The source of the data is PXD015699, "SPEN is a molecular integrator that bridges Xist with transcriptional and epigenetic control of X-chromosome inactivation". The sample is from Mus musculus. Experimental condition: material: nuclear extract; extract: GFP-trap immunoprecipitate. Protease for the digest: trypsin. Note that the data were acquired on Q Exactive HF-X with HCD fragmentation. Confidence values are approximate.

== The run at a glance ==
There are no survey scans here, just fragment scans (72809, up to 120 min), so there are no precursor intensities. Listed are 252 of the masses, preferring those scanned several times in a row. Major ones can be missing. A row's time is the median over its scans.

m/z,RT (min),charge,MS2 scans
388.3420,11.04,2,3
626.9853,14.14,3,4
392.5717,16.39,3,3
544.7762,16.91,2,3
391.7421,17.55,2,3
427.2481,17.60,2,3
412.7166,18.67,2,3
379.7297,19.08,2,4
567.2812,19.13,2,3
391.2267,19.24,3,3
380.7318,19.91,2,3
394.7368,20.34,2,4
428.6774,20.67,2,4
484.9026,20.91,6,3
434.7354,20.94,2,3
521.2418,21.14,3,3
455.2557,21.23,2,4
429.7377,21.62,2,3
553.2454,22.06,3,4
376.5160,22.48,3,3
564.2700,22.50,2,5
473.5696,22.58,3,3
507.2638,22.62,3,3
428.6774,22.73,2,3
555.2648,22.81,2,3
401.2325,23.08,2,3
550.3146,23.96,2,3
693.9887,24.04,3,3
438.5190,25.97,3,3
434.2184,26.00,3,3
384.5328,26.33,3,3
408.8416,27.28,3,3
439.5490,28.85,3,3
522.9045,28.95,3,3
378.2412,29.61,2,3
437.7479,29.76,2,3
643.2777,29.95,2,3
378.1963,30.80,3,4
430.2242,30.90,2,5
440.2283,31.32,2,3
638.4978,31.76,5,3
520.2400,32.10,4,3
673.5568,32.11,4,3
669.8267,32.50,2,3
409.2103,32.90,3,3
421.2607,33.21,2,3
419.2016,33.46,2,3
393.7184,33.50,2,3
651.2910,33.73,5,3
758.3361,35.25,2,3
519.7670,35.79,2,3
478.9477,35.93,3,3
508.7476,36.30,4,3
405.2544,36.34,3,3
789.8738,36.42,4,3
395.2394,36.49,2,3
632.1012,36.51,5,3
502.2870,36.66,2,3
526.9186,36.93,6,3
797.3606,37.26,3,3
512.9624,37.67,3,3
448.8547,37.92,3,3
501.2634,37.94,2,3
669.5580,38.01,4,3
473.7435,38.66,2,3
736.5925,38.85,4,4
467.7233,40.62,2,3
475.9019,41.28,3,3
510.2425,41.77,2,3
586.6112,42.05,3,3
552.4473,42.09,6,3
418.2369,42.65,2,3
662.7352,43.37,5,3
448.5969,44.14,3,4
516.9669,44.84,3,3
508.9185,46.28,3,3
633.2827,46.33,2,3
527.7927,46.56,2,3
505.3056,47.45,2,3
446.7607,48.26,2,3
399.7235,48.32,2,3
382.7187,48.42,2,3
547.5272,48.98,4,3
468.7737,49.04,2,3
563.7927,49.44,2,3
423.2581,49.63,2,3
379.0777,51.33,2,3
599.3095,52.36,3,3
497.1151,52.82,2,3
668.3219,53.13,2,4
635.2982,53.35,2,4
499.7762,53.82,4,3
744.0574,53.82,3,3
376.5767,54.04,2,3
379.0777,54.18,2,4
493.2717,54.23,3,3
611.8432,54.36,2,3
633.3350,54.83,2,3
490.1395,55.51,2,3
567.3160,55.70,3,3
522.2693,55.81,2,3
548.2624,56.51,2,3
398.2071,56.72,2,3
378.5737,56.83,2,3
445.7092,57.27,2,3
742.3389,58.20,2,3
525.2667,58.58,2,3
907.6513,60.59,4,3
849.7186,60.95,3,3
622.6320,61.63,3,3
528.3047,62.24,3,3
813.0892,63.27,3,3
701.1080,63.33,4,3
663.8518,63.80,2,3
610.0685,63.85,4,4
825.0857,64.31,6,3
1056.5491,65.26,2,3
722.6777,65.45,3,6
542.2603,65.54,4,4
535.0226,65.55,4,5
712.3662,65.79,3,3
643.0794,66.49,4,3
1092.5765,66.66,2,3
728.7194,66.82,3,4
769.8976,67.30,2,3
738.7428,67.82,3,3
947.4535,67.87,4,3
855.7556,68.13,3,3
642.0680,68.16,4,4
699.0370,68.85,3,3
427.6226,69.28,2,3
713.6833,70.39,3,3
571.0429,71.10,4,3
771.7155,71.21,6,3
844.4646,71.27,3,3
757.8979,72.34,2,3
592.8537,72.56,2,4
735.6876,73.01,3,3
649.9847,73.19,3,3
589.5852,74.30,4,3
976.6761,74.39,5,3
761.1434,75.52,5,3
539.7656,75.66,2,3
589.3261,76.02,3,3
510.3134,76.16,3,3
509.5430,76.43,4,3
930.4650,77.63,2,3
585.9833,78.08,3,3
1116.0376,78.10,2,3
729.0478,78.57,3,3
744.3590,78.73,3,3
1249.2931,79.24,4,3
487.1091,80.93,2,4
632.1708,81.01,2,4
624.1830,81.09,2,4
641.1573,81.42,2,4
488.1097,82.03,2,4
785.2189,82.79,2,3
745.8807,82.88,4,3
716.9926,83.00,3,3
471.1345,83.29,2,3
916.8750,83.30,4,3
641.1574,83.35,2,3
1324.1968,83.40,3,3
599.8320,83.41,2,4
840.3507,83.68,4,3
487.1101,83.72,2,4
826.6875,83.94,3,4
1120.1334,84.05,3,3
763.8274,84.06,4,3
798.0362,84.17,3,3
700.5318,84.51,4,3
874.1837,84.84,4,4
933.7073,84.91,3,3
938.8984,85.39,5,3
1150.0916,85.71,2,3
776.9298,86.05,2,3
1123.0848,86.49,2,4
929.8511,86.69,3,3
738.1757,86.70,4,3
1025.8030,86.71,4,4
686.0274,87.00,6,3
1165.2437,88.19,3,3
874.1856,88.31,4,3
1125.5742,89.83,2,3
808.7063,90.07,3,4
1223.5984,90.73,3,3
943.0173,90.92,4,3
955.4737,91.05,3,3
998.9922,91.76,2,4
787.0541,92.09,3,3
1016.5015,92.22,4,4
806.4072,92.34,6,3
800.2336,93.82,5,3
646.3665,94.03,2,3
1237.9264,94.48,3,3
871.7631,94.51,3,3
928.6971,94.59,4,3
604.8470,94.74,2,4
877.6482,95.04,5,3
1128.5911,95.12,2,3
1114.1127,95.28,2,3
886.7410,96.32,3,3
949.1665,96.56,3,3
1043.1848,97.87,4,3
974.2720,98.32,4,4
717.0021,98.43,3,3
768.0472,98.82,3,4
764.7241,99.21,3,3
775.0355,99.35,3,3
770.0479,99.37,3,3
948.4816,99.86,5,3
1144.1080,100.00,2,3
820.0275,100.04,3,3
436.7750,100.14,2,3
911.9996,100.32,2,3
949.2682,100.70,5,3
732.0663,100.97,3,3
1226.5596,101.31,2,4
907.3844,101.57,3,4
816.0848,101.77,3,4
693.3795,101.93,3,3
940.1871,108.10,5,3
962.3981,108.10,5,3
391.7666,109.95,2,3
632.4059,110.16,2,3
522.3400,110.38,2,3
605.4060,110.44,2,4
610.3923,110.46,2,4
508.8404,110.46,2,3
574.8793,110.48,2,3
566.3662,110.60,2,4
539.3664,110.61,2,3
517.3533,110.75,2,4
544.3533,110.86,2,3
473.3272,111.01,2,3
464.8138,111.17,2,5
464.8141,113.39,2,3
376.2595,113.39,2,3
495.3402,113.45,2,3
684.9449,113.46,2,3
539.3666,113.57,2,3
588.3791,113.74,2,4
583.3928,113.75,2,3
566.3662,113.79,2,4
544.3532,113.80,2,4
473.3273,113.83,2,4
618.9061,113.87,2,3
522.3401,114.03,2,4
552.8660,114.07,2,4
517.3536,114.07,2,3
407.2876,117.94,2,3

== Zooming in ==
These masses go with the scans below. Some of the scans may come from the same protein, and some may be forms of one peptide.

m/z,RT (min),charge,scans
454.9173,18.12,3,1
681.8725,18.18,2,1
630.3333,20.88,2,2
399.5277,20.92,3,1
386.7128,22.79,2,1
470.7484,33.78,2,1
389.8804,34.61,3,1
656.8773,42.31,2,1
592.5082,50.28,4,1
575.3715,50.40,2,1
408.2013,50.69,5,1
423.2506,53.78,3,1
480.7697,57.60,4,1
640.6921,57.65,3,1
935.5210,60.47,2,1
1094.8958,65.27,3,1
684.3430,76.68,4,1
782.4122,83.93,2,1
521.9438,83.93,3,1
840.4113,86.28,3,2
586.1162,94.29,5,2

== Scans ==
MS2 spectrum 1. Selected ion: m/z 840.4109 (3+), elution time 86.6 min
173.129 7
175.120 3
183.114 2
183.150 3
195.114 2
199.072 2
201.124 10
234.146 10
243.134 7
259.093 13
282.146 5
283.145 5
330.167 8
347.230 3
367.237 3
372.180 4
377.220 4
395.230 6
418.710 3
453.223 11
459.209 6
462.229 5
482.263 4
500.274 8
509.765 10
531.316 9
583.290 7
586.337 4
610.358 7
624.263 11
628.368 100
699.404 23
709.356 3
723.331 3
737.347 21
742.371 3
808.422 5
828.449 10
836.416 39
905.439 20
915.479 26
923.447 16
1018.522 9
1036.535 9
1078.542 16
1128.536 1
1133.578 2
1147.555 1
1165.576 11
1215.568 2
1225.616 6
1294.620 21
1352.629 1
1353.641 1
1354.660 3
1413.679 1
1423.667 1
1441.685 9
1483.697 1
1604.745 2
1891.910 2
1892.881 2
Explained peaks: 234.146: y2; 347.230: y3; 531.316: y5; 628.368: y6; 699.404: y7; 828.449: y8; 915.479: y9; 1078.542: y10; 1225.616: y11; 1354.660: y12; 1483.697: y13; 624.263: b5; 737.347: b6; 836.416: b7; 418.710: b7^2; 923.447: b8; 462.229: b8^2; 1036.535: b9; 1165.576: b10; 583.290: b10^2; 1294.620: b11; 1441.685: b12; 1604.745: b13; 610.358: y6-18; 905.439: b8-18; 453.223: b8-18^2; 1018.522: b9-18; 509.765: b9-18^2; 1147.555: b10-18; 1423.667: b12-18; 709.356: a6; 808.422: a7; 173.129: int SL-28; 183.114: int SL-18; 195.114: int PP; 201.124: int SL; 243.134: int EI; 259.093: int EE; 282.146: int PPS; 330.167: int SLE; 372.180: int EEI; 395.230: int PPSI; 459.209: int SLEE; 482.263: int PPSIS
Best match: HEEIDLVSLEEFYSEAPPSISK (secure, 99%)
From: THO complex subunit 5 homolog (Thoc5, Q8BKT7)

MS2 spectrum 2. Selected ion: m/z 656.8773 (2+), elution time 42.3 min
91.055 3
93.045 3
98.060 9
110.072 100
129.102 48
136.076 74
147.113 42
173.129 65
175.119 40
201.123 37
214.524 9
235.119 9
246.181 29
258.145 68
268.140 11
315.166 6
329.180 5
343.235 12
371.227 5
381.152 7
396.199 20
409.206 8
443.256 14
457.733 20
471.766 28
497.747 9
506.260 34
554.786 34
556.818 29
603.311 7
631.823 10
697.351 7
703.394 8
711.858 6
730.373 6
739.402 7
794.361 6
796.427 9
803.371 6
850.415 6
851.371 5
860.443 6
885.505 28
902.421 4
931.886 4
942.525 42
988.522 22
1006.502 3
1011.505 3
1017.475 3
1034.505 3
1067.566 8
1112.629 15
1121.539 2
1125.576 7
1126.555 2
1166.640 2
Explained peaks: 147.113: y1; 246.181: y2; 885.505: y8; 443.256: y8^2; 942.525: y9; 471.766: y9^2; 1112.629: y11; 556.818: y11^2; 201.123: b2; 258.145: b3; 371.227: b4; 1067.566: b11; 1166.640: b12; 129.102: y1-18; 173.129: a2; 343.235: a4; 315.166: int GEK
Best match: SLGLGPGEKVEVK (secure, 99%)
From: S1 RNA-binding domain-containing protein 1 (Srbd1, Q497V5)

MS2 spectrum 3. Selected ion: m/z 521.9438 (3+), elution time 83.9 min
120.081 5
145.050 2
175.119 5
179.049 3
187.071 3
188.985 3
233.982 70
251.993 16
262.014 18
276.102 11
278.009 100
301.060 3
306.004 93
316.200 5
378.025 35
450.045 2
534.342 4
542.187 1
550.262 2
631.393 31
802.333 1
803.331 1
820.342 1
Explained peaks: 175.119: y1; 534.342: y4; 631.393: y5; 316.200: y5^2; 820.342: b7; 802.333: b7-18; 120.081: Imm-F; 803.331: b7-18+i
Best match: LFNDDNTIPFIVR (probable, 90%)
From: S1 RNA-binding domain-containing protein 1 (Srbd1, Q497V5)

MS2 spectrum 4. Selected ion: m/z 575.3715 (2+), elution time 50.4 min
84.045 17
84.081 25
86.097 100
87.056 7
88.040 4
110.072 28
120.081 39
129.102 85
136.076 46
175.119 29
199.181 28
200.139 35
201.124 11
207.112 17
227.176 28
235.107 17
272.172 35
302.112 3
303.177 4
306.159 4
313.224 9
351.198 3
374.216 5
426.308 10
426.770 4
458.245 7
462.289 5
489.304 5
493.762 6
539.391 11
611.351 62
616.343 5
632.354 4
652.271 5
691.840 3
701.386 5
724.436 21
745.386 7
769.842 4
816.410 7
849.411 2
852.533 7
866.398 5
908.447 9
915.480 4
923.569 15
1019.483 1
Explained peaks: 175.119: y1; 272.172: y2; 611.351: y5; 724.436: y6; 852.533: y7; 426.770: y7^2; 923.569: y8; 462.289: y8^2; 227.176: b2; 426.308: b4; 539.391: b5; 199.181: a2; 200.139: int AK; 313.224: int LAK; 84.045: Imm-E-18; 84.081: Imm-K-17; 86.097: Imm-L/I
Best match: ILAKLPIEPR (secure, 99%)
From: ATP-dependent RNA helicase A (Dhx9, O70133)

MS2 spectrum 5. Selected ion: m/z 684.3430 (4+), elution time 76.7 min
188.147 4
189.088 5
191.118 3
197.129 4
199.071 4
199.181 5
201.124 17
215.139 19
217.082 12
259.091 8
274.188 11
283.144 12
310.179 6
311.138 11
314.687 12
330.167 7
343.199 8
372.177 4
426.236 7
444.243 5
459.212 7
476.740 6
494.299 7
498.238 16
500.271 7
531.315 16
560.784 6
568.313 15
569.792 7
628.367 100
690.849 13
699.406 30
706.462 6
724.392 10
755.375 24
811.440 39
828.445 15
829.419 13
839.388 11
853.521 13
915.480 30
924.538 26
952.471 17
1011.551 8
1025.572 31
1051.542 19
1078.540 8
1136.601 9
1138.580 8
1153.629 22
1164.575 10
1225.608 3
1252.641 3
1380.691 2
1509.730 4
Against scan 1, this peptide measures about 215.13 Da heavier. Recurring here: scan 1's y5, y6, y7, y8, y9, y10 and y11. Moved by the same mass, divided by the ion's charge: that scan's b5 to 839.388 (b7 here), b6 to 952.471 (b8 here), b7 to 1051.542 (b9 here), b8 to 1138.580 (b10 here), b8^2 to 569.792 (b10^2 here).
Explained peaks: 531.315: y5; 628.367: y6; 314.687: y6^2; 699.406: y7; 828.445: y8; 915.480: y9; 1078.540: y10; 1225.608: y11; 839.388: b7; 952.471: b8; 476.740: b8^2; 1051.542: b9; 1138.580: b10; 569.792: b10^2; 1380.691: b12; 690.849: b12^2; 1509.730: b13; 755.375: b13^2; 560.784: b10-18^2; 189.088: int SE-28; 199.071: int SE-18; 201.124: int SL; 217.082: int SE; 259.091: int EE; 283.144: int FY-28; 311.138: int FY; 330.167: int SLE; 372.177: int EEI; 459.212: int SLEE
Best match: SKHEEIDLVSLEEFYSEAPPSISK (secure, 99%)
From: THO complex subunit 5 homolog (Thoc5, Q8BKT7)
Probably mixed in: TLQTISLLGYMK (2+, m/z 684.38): 215.139: b2; 343.199: b3; 444.243: b4; 498.238: y4; 811.440: y7; 1025.572: y9; 1153.629: y10

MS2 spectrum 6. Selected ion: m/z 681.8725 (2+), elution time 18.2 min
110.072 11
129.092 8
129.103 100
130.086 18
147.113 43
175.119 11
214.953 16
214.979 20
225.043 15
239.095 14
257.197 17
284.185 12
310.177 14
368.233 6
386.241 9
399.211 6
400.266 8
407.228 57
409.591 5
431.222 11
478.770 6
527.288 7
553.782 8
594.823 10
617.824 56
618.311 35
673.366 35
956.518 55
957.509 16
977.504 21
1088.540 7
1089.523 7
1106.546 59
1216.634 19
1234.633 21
Explained peaks: 147.113: y1; 310.177: y2; 407.228: y3; 977.504: y8; 1106.546: y9; 553.782: y9^2; 1234.633: y10; 617.824: y10^2; 257.197: b2; 386.241: b3; 956.518: b8; 527.288: b9^2; 1216.634: b10; 129.103: y1-18; 130.086: y1-17; 618.311: y5-17; 1088.540: y9-18; 1089.523: y9-17; 368.233: b3-18; 673.366: prec-17^2
Best match: KKEGERVEPYK (secure, 99%)
From: ATP-dependent RNA helicase A (Dhx9, O70133)

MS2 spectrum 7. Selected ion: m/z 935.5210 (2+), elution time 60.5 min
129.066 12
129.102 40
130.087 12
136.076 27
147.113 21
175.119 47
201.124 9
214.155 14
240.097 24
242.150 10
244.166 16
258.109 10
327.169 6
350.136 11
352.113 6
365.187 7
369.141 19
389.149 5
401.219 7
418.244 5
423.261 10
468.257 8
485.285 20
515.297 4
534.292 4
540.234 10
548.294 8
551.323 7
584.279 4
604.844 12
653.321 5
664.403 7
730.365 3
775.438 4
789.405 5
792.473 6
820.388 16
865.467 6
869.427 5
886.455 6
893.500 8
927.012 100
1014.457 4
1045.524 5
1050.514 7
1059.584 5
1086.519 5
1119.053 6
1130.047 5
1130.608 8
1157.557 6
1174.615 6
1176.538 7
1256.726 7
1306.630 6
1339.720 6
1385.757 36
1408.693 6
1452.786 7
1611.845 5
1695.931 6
Explained peaks: 175.119: y1; 418.244: y4; 775.438: y7; 1059.584: y10; 1385.757: y14; 242.150: b2; 485.285: b4; 548.294: b11^2; 604.844: b12^2; 1339.720: b13; 1452.786: b14; 1695.931: b17; 401.219: y4-17; 1611.845: y16-17; 468.257: b4-17; 214.155: a2; 927.012: prec-17^2; 129.066: int AG; 201.124: int IS; 327.169: int PSAA
Best match: QISRPSAAGINLMIGSVR (probable, 90%)
From: ATP-dependent RNA helicase A (Dhx9, O70133)

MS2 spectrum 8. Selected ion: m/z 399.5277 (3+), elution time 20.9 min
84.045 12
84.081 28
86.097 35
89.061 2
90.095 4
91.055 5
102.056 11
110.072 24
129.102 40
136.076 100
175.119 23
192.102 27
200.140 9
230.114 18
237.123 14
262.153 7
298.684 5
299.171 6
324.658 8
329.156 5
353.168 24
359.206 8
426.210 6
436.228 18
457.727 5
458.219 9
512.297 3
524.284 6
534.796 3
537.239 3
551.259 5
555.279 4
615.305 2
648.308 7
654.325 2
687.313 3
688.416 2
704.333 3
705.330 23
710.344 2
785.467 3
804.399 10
Explained peaks: 299.171: y2; 436.228: y3; 551.259: y4; 648.308: y5; 324.658: y5^2; 705.330: y6; 353.168: y6^2; 804.399: y7; 687.313: y6-18; 457.727: y8-18^2; 458.219: y8-17^2; 237.123: a2; 230.114: int TQ; 84.045: Imm-Q-17; 110.072: Imm-H; 136.076: Imm-Y
Best match: YTQVGPDHNR(+10) (secure, 99%)
From: ATP-dependent RNA helicase A (Dhx9, O70133)

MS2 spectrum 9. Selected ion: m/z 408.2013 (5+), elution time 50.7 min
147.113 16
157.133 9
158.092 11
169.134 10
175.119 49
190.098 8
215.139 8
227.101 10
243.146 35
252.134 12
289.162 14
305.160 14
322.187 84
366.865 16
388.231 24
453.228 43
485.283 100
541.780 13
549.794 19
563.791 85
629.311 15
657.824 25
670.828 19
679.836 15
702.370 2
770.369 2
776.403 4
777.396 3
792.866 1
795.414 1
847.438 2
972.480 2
Explained peaks: 175.119: y1; 322.187: y2; 453.228: y3; 563.791: b9^2; 629.311: b10^2; 679.836: b11^2; 158.092: y1-17; 305.160: y2-17; 972.480: b8-17; 670.828: b11-18^2; 227.101: int PE
Best match: ARFDRLETHMTPEMFR (probable, 90%)
From: ATP-dependent RNA helicase A (Dhx9, O70133)

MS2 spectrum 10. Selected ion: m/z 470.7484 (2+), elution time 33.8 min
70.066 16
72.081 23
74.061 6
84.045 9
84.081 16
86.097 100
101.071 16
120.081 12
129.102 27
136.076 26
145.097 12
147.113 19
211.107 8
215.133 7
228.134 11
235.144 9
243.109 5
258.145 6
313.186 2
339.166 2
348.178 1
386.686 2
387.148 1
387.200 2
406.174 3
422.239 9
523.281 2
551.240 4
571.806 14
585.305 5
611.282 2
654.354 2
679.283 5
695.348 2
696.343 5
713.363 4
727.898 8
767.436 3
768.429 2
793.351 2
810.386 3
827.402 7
Explained peaks: 147.113: y1; 422.239: y3; 585.305: y4; 713.363: y5; 827.402: y6; 228.134: b2; 129.102: y1-18; 258.145: y2-17; 696.343: y5-17; 810.386: y6-17; 211.107: b2-17; 339.166: b3-17; 243.109: int NQ; 406.174: int NQY; 84.045: Imm-Q-17; 84.081: Imm-K-17; 86.097: Imm-L/I; 101.071: Imm-Q; 120.081: Imm-F; 136.076: Imm-Y
Best match: LNQYFQK (secure, 99%)
From: ATP-dependent RNA helicase A (Dhx9, O70133)

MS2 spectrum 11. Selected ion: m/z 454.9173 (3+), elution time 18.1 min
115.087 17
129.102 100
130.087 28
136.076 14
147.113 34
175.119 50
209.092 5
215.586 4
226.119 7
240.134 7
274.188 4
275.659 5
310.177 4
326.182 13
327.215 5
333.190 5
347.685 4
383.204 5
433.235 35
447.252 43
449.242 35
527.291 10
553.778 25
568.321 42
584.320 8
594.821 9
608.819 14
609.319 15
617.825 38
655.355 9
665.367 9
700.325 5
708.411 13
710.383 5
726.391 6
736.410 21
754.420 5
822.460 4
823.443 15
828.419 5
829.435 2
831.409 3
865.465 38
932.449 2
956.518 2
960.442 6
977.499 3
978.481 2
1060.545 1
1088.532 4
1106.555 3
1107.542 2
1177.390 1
The same neutral mass as scan 6, in a different charge state and at about the same time. Shared peaks include that scan's b8, b9^2, y1, y2, y8, y9, y9^2 and y10^2.
Explained peaks: 147.113: y1; 310.177: y2; 977.499: y8; 1106.555: y9; 553.778: y9^2; 617.825: y10^2; 129.102: b2^2; 956.518: b8; 527.291: b9^2; 608.819: b10^2; 130.087: y1-17; 1088.532: y9-18; 449.242: prec-17^3; 136.076: Imm-Y; 609.319: b10^2+i
Best match: KKEGERVEPYK (secure, 99%)
From: ATP-dependent RNA helicase A (Dhx9, O70133)

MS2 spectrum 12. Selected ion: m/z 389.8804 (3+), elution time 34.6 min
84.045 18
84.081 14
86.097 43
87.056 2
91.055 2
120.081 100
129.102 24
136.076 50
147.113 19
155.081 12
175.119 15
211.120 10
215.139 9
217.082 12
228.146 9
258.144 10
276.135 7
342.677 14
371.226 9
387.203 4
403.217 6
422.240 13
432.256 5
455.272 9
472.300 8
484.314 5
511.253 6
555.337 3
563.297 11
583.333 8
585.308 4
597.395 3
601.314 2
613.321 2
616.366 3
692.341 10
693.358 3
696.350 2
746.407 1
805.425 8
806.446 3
Relative to scan 10, the neutral mass is about 227.14 Da heavier. The peaks in common include scan 10's y1, y3 and y4. Moved by the same mass: that scan's b2 to 455.272 (b4 here).
Explained peaks: 147.113: y1; 422.240: y3; 585.308: y4; 228.146: b2; 455.272: b4; 583.333: b5; 129.102: y1-18; 258.144: y2-17; 211.120: b2-17; 555.337: a5; 276.135: int FQ; 84.045: Imm-Q-17; 84.081: Imm-K-17; 86.097: Imm-L/I; 87.056: Imm-N; 120.081: Imm-F; 136.076: Imm-Y
Best match: ARLNQYFQK (secure, 99%)
From: ATP-dependent RNA helicase A (Dhx9, O70133)
Probably mixed in: FSELEMKER (3+, m/z 390.19): 175.119: y1; 432.256: y3; 563.297: y4; 692.341: y5; 805.425: y6

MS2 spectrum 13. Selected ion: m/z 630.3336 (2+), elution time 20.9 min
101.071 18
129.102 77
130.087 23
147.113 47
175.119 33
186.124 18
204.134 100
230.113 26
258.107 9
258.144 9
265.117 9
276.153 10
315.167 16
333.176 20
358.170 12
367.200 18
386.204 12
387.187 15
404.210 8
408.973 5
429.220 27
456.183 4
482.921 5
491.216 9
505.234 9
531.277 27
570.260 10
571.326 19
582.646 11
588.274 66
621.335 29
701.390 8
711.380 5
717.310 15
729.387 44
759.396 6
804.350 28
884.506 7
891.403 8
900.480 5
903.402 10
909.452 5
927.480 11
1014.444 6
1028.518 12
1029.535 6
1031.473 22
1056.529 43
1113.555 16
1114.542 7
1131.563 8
Explained peaks: 147.113: y1; 204.134: y2; 333.176: y3; 531.277: y5; 891.403: y9; 571.326: b5; 729.387: b7; 927.480: b9; 1056.529: b10; 1113.555: b11; 129.102: y1-18; 130.087: y1-17; 186.124: y2-18; 315.167: y3-18; 711.380: b7-18; 701.390: a7
Best match: VIRSDGTPTEGK (secure, 99%)
From: THO complex subunit 5 homolog (Thoc5, Q8BKT7)

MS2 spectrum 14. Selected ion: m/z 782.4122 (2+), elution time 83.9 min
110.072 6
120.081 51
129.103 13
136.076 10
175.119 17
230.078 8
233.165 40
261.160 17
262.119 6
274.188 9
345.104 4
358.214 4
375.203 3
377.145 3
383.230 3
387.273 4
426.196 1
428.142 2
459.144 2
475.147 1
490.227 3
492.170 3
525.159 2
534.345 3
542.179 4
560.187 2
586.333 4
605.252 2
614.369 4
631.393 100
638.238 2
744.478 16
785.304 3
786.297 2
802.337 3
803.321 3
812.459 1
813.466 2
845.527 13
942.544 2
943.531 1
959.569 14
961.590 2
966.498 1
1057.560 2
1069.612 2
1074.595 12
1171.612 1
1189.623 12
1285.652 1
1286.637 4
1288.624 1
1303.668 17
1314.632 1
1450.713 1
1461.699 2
Same neutral mass as scan 3, at another charge and at about the same time. The peaks in common include scan 3's y1, y4 and y5.
Explained peaks: 175.119: y1; 274.188: y2; 387.273: y3; 534.345: y4; 631.393: y5; 744.478: y6; 845.527: y7; 959.569: y8; 1074.595: y9; 1189.623: y10; 1303.668: y11; 261.160: b2; 375.203: b3; 490.227: b4; 605.252: b5; 614.369: y5-17; 942.544: y8-17; 1057.560: y9-17; 1171.612: y10-18; 1285.652: y11-18; 1286.637: y11-17; 802.337: b7-18; 803.321: b7-17; 233.165: a2; 230.078: int ND; 262.119: int FN; 345.104: int NDD; 358.214: int IPF; 377.145: int FND; 492.170: int FNDD; 120.081: Imm-F
Best match: LFNDDNTIPFIVR (secure, 99%)
From: S1 RNA-binding domain-containing protein 1 (Srbd1, Q497V5)

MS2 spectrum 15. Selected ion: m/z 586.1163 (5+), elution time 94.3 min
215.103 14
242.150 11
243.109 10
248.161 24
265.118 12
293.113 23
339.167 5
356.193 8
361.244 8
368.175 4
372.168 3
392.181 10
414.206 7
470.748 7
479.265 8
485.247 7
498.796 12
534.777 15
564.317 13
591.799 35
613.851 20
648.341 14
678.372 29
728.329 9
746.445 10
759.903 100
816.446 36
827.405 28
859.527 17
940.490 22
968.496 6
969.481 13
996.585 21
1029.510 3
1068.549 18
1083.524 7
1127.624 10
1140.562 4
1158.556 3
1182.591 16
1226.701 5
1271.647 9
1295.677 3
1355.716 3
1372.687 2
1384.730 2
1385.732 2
Explained peaks: 248.161: y2; 361.244: y3; 746.445: y6; 859.527: y7; 996.585: y8; 498.796: y8^2; 1127.624: y9; 564.317: y9^2; 1226.701: y10; 613.851: y10^2; 678.372: y11^2; 759.903: y12^2; 816.446: y13^2; 215.103: b2; 827.405: b7; 414.206: b7^2; 940.490: b8; 470.748: b8^2; 1068.549: b9; 534.777: b9^2; 1182.591: b10; 591.799: b10^2; 1295.677: b11; 648.341: b11^2; 242.150: int LQ; 243.109: int QN; 265.118: int YE-28; 293.113: int YE; 356.193: int LQN; 368.175: int VMH; 372.168: int AYH; 392.181: int YEV
Best match: VDAYHLQLQNLLYEVMHLQKEITK (secure, 99%)
From: THO complex subunit 5 homolog (Thoc5, Q8BKT7)

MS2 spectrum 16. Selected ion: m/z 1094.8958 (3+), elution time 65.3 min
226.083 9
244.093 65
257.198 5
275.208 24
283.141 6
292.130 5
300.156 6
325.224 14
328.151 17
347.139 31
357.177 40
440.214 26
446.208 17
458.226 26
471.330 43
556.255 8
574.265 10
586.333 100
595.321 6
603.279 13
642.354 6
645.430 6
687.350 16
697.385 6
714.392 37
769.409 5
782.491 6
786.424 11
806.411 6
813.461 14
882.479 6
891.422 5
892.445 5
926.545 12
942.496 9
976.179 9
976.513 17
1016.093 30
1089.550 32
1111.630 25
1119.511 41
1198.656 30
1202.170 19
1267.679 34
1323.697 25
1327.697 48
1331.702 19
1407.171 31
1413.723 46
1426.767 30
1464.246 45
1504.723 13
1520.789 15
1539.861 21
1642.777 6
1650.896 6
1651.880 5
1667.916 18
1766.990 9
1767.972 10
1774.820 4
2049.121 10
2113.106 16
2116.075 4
Explained peaks: 275.208: y2; 471.330: y4; 1016.093: y17^2; 1267.679: y21^2; 1331.702: y22^2; 976.179: y24^3; 244.093: b2; 357.177: b3; 458.226: b4; 257.198: y2-18; 226.083: b2-18; 440.214: b4-18; 603.279: b5-18; 325.224: int PVK; 976.513: y24^3+i
Best match: NELTYQMEQDHNLQSVLQERELLPVKK (probable, 90%)
From: ATP-dependent RNA helicase A (Dhx9, O70133)

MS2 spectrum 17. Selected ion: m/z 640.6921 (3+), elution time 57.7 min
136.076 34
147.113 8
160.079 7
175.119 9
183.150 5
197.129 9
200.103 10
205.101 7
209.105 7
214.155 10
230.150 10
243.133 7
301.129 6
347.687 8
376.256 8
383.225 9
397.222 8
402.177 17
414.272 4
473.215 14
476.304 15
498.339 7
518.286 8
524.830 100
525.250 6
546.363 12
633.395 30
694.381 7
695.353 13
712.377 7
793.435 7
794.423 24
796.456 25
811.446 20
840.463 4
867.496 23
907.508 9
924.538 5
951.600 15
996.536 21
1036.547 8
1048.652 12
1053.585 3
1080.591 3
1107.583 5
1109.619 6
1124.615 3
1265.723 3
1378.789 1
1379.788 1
Explained peaks: 147.113: y1; 376.256: y3; 546.363: y5; 633.395: y6; 796.456: y7; 867.496: y8; 996.536: y9; 1109.619: y10; 1265.723: y12; 1378.789: y13; 712.377: b6; 811.446: b7; 924.538: b8; 1053.585: b9; 1124.615: b10; 525.250: b4-17; 695.353: b6-17; 347.687: b6-18^2; 793.435: b7-18; 794.423: b7-17; 397.222: b7-18^2; 907.508: b8-17; 1036.547: b9-17; 518.286: b9-18^2; 1107.583: b10-17; 214.155: a2; 230.150: int TK; 243.133: int IE; 301.129: int YH; 136.076: Imm-Y; 1379.788: y13+i
Best match: QLYHLGVIEAYSGLTKK (secure, 99%)
From: ATP-dependent RNA helicase A (Dhx9, O70133)

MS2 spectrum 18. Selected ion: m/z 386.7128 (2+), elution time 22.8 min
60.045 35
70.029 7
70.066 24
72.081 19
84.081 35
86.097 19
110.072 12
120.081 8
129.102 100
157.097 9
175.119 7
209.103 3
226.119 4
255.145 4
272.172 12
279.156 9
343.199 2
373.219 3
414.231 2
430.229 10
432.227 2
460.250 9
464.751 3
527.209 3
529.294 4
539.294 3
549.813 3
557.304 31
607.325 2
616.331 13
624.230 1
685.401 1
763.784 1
Explained peaks: 529.294: y5; 616.331: y6; 157.097: b2; 343.199: b4; 430.229: b5; 226.119: b3-18; 129.102: a2; 60.045: Imm-S; 72.081: Imm-V
Best match: GVSVSSAR(+10) (favoured, 75%)

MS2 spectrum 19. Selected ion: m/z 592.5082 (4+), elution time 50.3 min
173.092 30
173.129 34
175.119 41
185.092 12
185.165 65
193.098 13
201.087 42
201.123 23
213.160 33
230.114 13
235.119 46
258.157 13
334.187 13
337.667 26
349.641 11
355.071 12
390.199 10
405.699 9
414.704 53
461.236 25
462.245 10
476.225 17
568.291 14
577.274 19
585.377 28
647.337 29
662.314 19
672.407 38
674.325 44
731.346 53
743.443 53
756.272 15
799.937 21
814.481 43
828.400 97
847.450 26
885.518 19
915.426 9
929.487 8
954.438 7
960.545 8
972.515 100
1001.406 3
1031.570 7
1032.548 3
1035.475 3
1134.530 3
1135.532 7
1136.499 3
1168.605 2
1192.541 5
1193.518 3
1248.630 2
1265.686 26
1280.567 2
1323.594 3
Explained peaks: 175.119: y1; 476.225: y3; 577.274: y4; 674.325: y5; 337.667: y5^2; 731.346: y6; 828.400: y7; 414.704: y7^2; 915.426: y8; 1192.541: y11; 201.087: b2; 405.699: y7-18^2; 954.438: y9-18; 173.092: a2
Best match: AEAENNSGVESSGYGSPGPTWDR (secure, 99%)
From: a variant or close relative of ATP-dependent RNA helicase A (Dhx9, O70133)
Probably mixed in: WVDHKPASNVQTETVMQPHVPHAITVSVANEK (6+, m/z 592.47): 390.199: y3; 461.236: y4; 647.337: y6; 847.450: y8; 1031.570: y10; 1265.686: y12

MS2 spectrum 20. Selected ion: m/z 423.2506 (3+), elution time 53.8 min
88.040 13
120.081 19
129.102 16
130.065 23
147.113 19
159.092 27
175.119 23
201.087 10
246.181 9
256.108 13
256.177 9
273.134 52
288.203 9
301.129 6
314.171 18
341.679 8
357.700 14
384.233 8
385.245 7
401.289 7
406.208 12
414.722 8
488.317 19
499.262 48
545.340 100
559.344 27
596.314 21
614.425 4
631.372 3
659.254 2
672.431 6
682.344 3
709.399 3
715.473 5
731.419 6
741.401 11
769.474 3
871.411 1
Explained peaks: 147.113: y1; 246.181: y2; 559.344: y5; 672.431: y6; 769.474: y7; 385.245: y7^2; 256.177: b2; 384.233: b3; 499.262: b4; 596.314: b5; 709.399: b6; 129.102: y1-18; 120.081: b2-17^2; 314.171: int LAE; 88.040: Imm-D
Best match: RVQDPLAELVK (secure, 99%)
From: S1 RNA-binding domain-containing protein 1 (Srbd1, Q497V5)
Probably mixed in: NWGSLLR (2+, m/z 423.23): 175.119: y1; 288.203: y2; 301.129: b2; 401.289: y3; 488.317: y4; 545.340: y5; 731.419: y6

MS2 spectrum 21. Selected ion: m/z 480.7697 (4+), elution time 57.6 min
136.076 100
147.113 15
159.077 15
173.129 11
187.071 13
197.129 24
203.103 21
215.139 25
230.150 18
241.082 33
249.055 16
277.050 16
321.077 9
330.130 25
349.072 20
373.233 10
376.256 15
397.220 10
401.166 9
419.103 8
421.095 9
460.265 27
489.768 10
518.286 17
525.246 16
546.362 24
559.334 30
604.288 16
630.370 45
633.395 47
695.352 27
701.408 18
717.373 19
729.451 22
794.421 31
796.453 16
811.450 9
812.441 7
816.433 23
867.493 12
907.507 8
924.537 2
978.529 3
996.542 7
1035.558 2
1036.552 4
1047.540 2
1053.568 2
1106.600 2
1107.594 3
Same neutral mass as scan 17, in a different charge state and at about the same time. Recurring here: that scan's b9, y1, y3, y5, y6, y7, y8 and y9.
Explained peaks: 147.113: y1; 376.256: y3; 546.362: y5; 633.395: y6; 796.453: y7; 867.493: y8; 996.542: y9; 460.265: y13^3; 811.450: b7; 924.537: b8; 1053.568: b9; 978.529: y9-18; 489.768: y9-18^2; 525.246: b4-17; 695.352: b6-17; 794.421: b7-17; 397.220: b7-18^2; 907.507: b8-17; 1035.558: b9-18; 1036.552: b9-17; 518.286: b9-18^2; 1106.600: b10-18; 1107.594: b10-17; 197.129: int LT-18; 215.139: int LT; 230.150: int TK; 136.076: Imm-Y
Best match: QLYHLGVIEAYSGLTKK (secure, 99%)
From: ATP-dependent RNA helicase A (Dhx9, O70133)

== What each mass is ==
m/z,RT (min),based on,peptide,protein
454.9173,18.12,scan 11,KKEGERVEPYK,Dhx9
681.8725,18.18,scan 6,KKEGERVEPYK,Dhx9
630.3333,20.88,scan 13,VIRSDGTPTEGK,Thoc5
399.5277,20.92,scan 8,YTQVGPDHNR(+10),Dhx9
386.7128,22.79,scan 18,GVSVSSAR(+10) (uncertain),-
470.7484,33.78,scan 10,LNQYFQK,Dhx9
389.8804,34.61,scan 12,ARLNQYFQK,Dhx9
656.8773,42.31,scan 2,SLGLGPGEKVEVK,Srbd1
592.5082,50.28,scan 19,AEAENNSGVESSGYGSPGPTWDR,a variant or close relative of Dhx9
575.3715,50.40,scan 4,ILAKLPIEPR,Dhx9
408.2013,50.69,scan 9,ARFDRLETHMTPEMFR,Dhx9
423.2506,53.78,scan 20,RVQDPLAELVK,Srbd1
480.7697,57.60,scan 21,QLYHLGVIEAYSGLTKK,Dhx9
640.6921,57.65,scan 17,QLYHLGVIEAYSGLTKK,Dhx9
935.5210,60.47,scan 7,QISRPSAAGINLMIGSVR,Dhx9
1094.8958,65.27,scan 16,NELTYQMEQDHNLQSVLQERELLPVKK,Dhx9
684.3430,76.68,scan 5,SKHEEIDLVSLEEFYSEAPPSISK,Thoc5
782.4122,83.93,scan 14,LFNDDNTIPFIVR,Srbd1
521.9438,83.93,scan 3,LFNDDNTIPFIVR,Srbd1
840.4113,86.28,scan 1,HEEIDLVSLEEFYSEAPPSISK,Thoc5
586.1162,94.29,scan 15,VDAYHLQLQNLLYEVMHLQKEITK,Thoc5

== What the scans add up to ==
- Scans 1, 5, 13 and 15: 4 peptides of THO complex subunit 5 homolog (Thoc5, Q8BKT7). These scans cover residues 13-24, 123-146 and 152-175 of its 683 residues.
- Scans 2, 3, 14 and 20: 3 peptides of S1 RNA-binding domain-containing protein 1 (Srbd1, Q497V5). These scans cover residues 230-242, 656-666 and 951-963 of its 982 residues.
- Scans 4, 6, 7, 8, 9, 10, 11, 12, 16, 17, 19 and 21: 10 peptides of ATP-dependent RNA helicase A (Dhx9, O70133) or of its close relatives.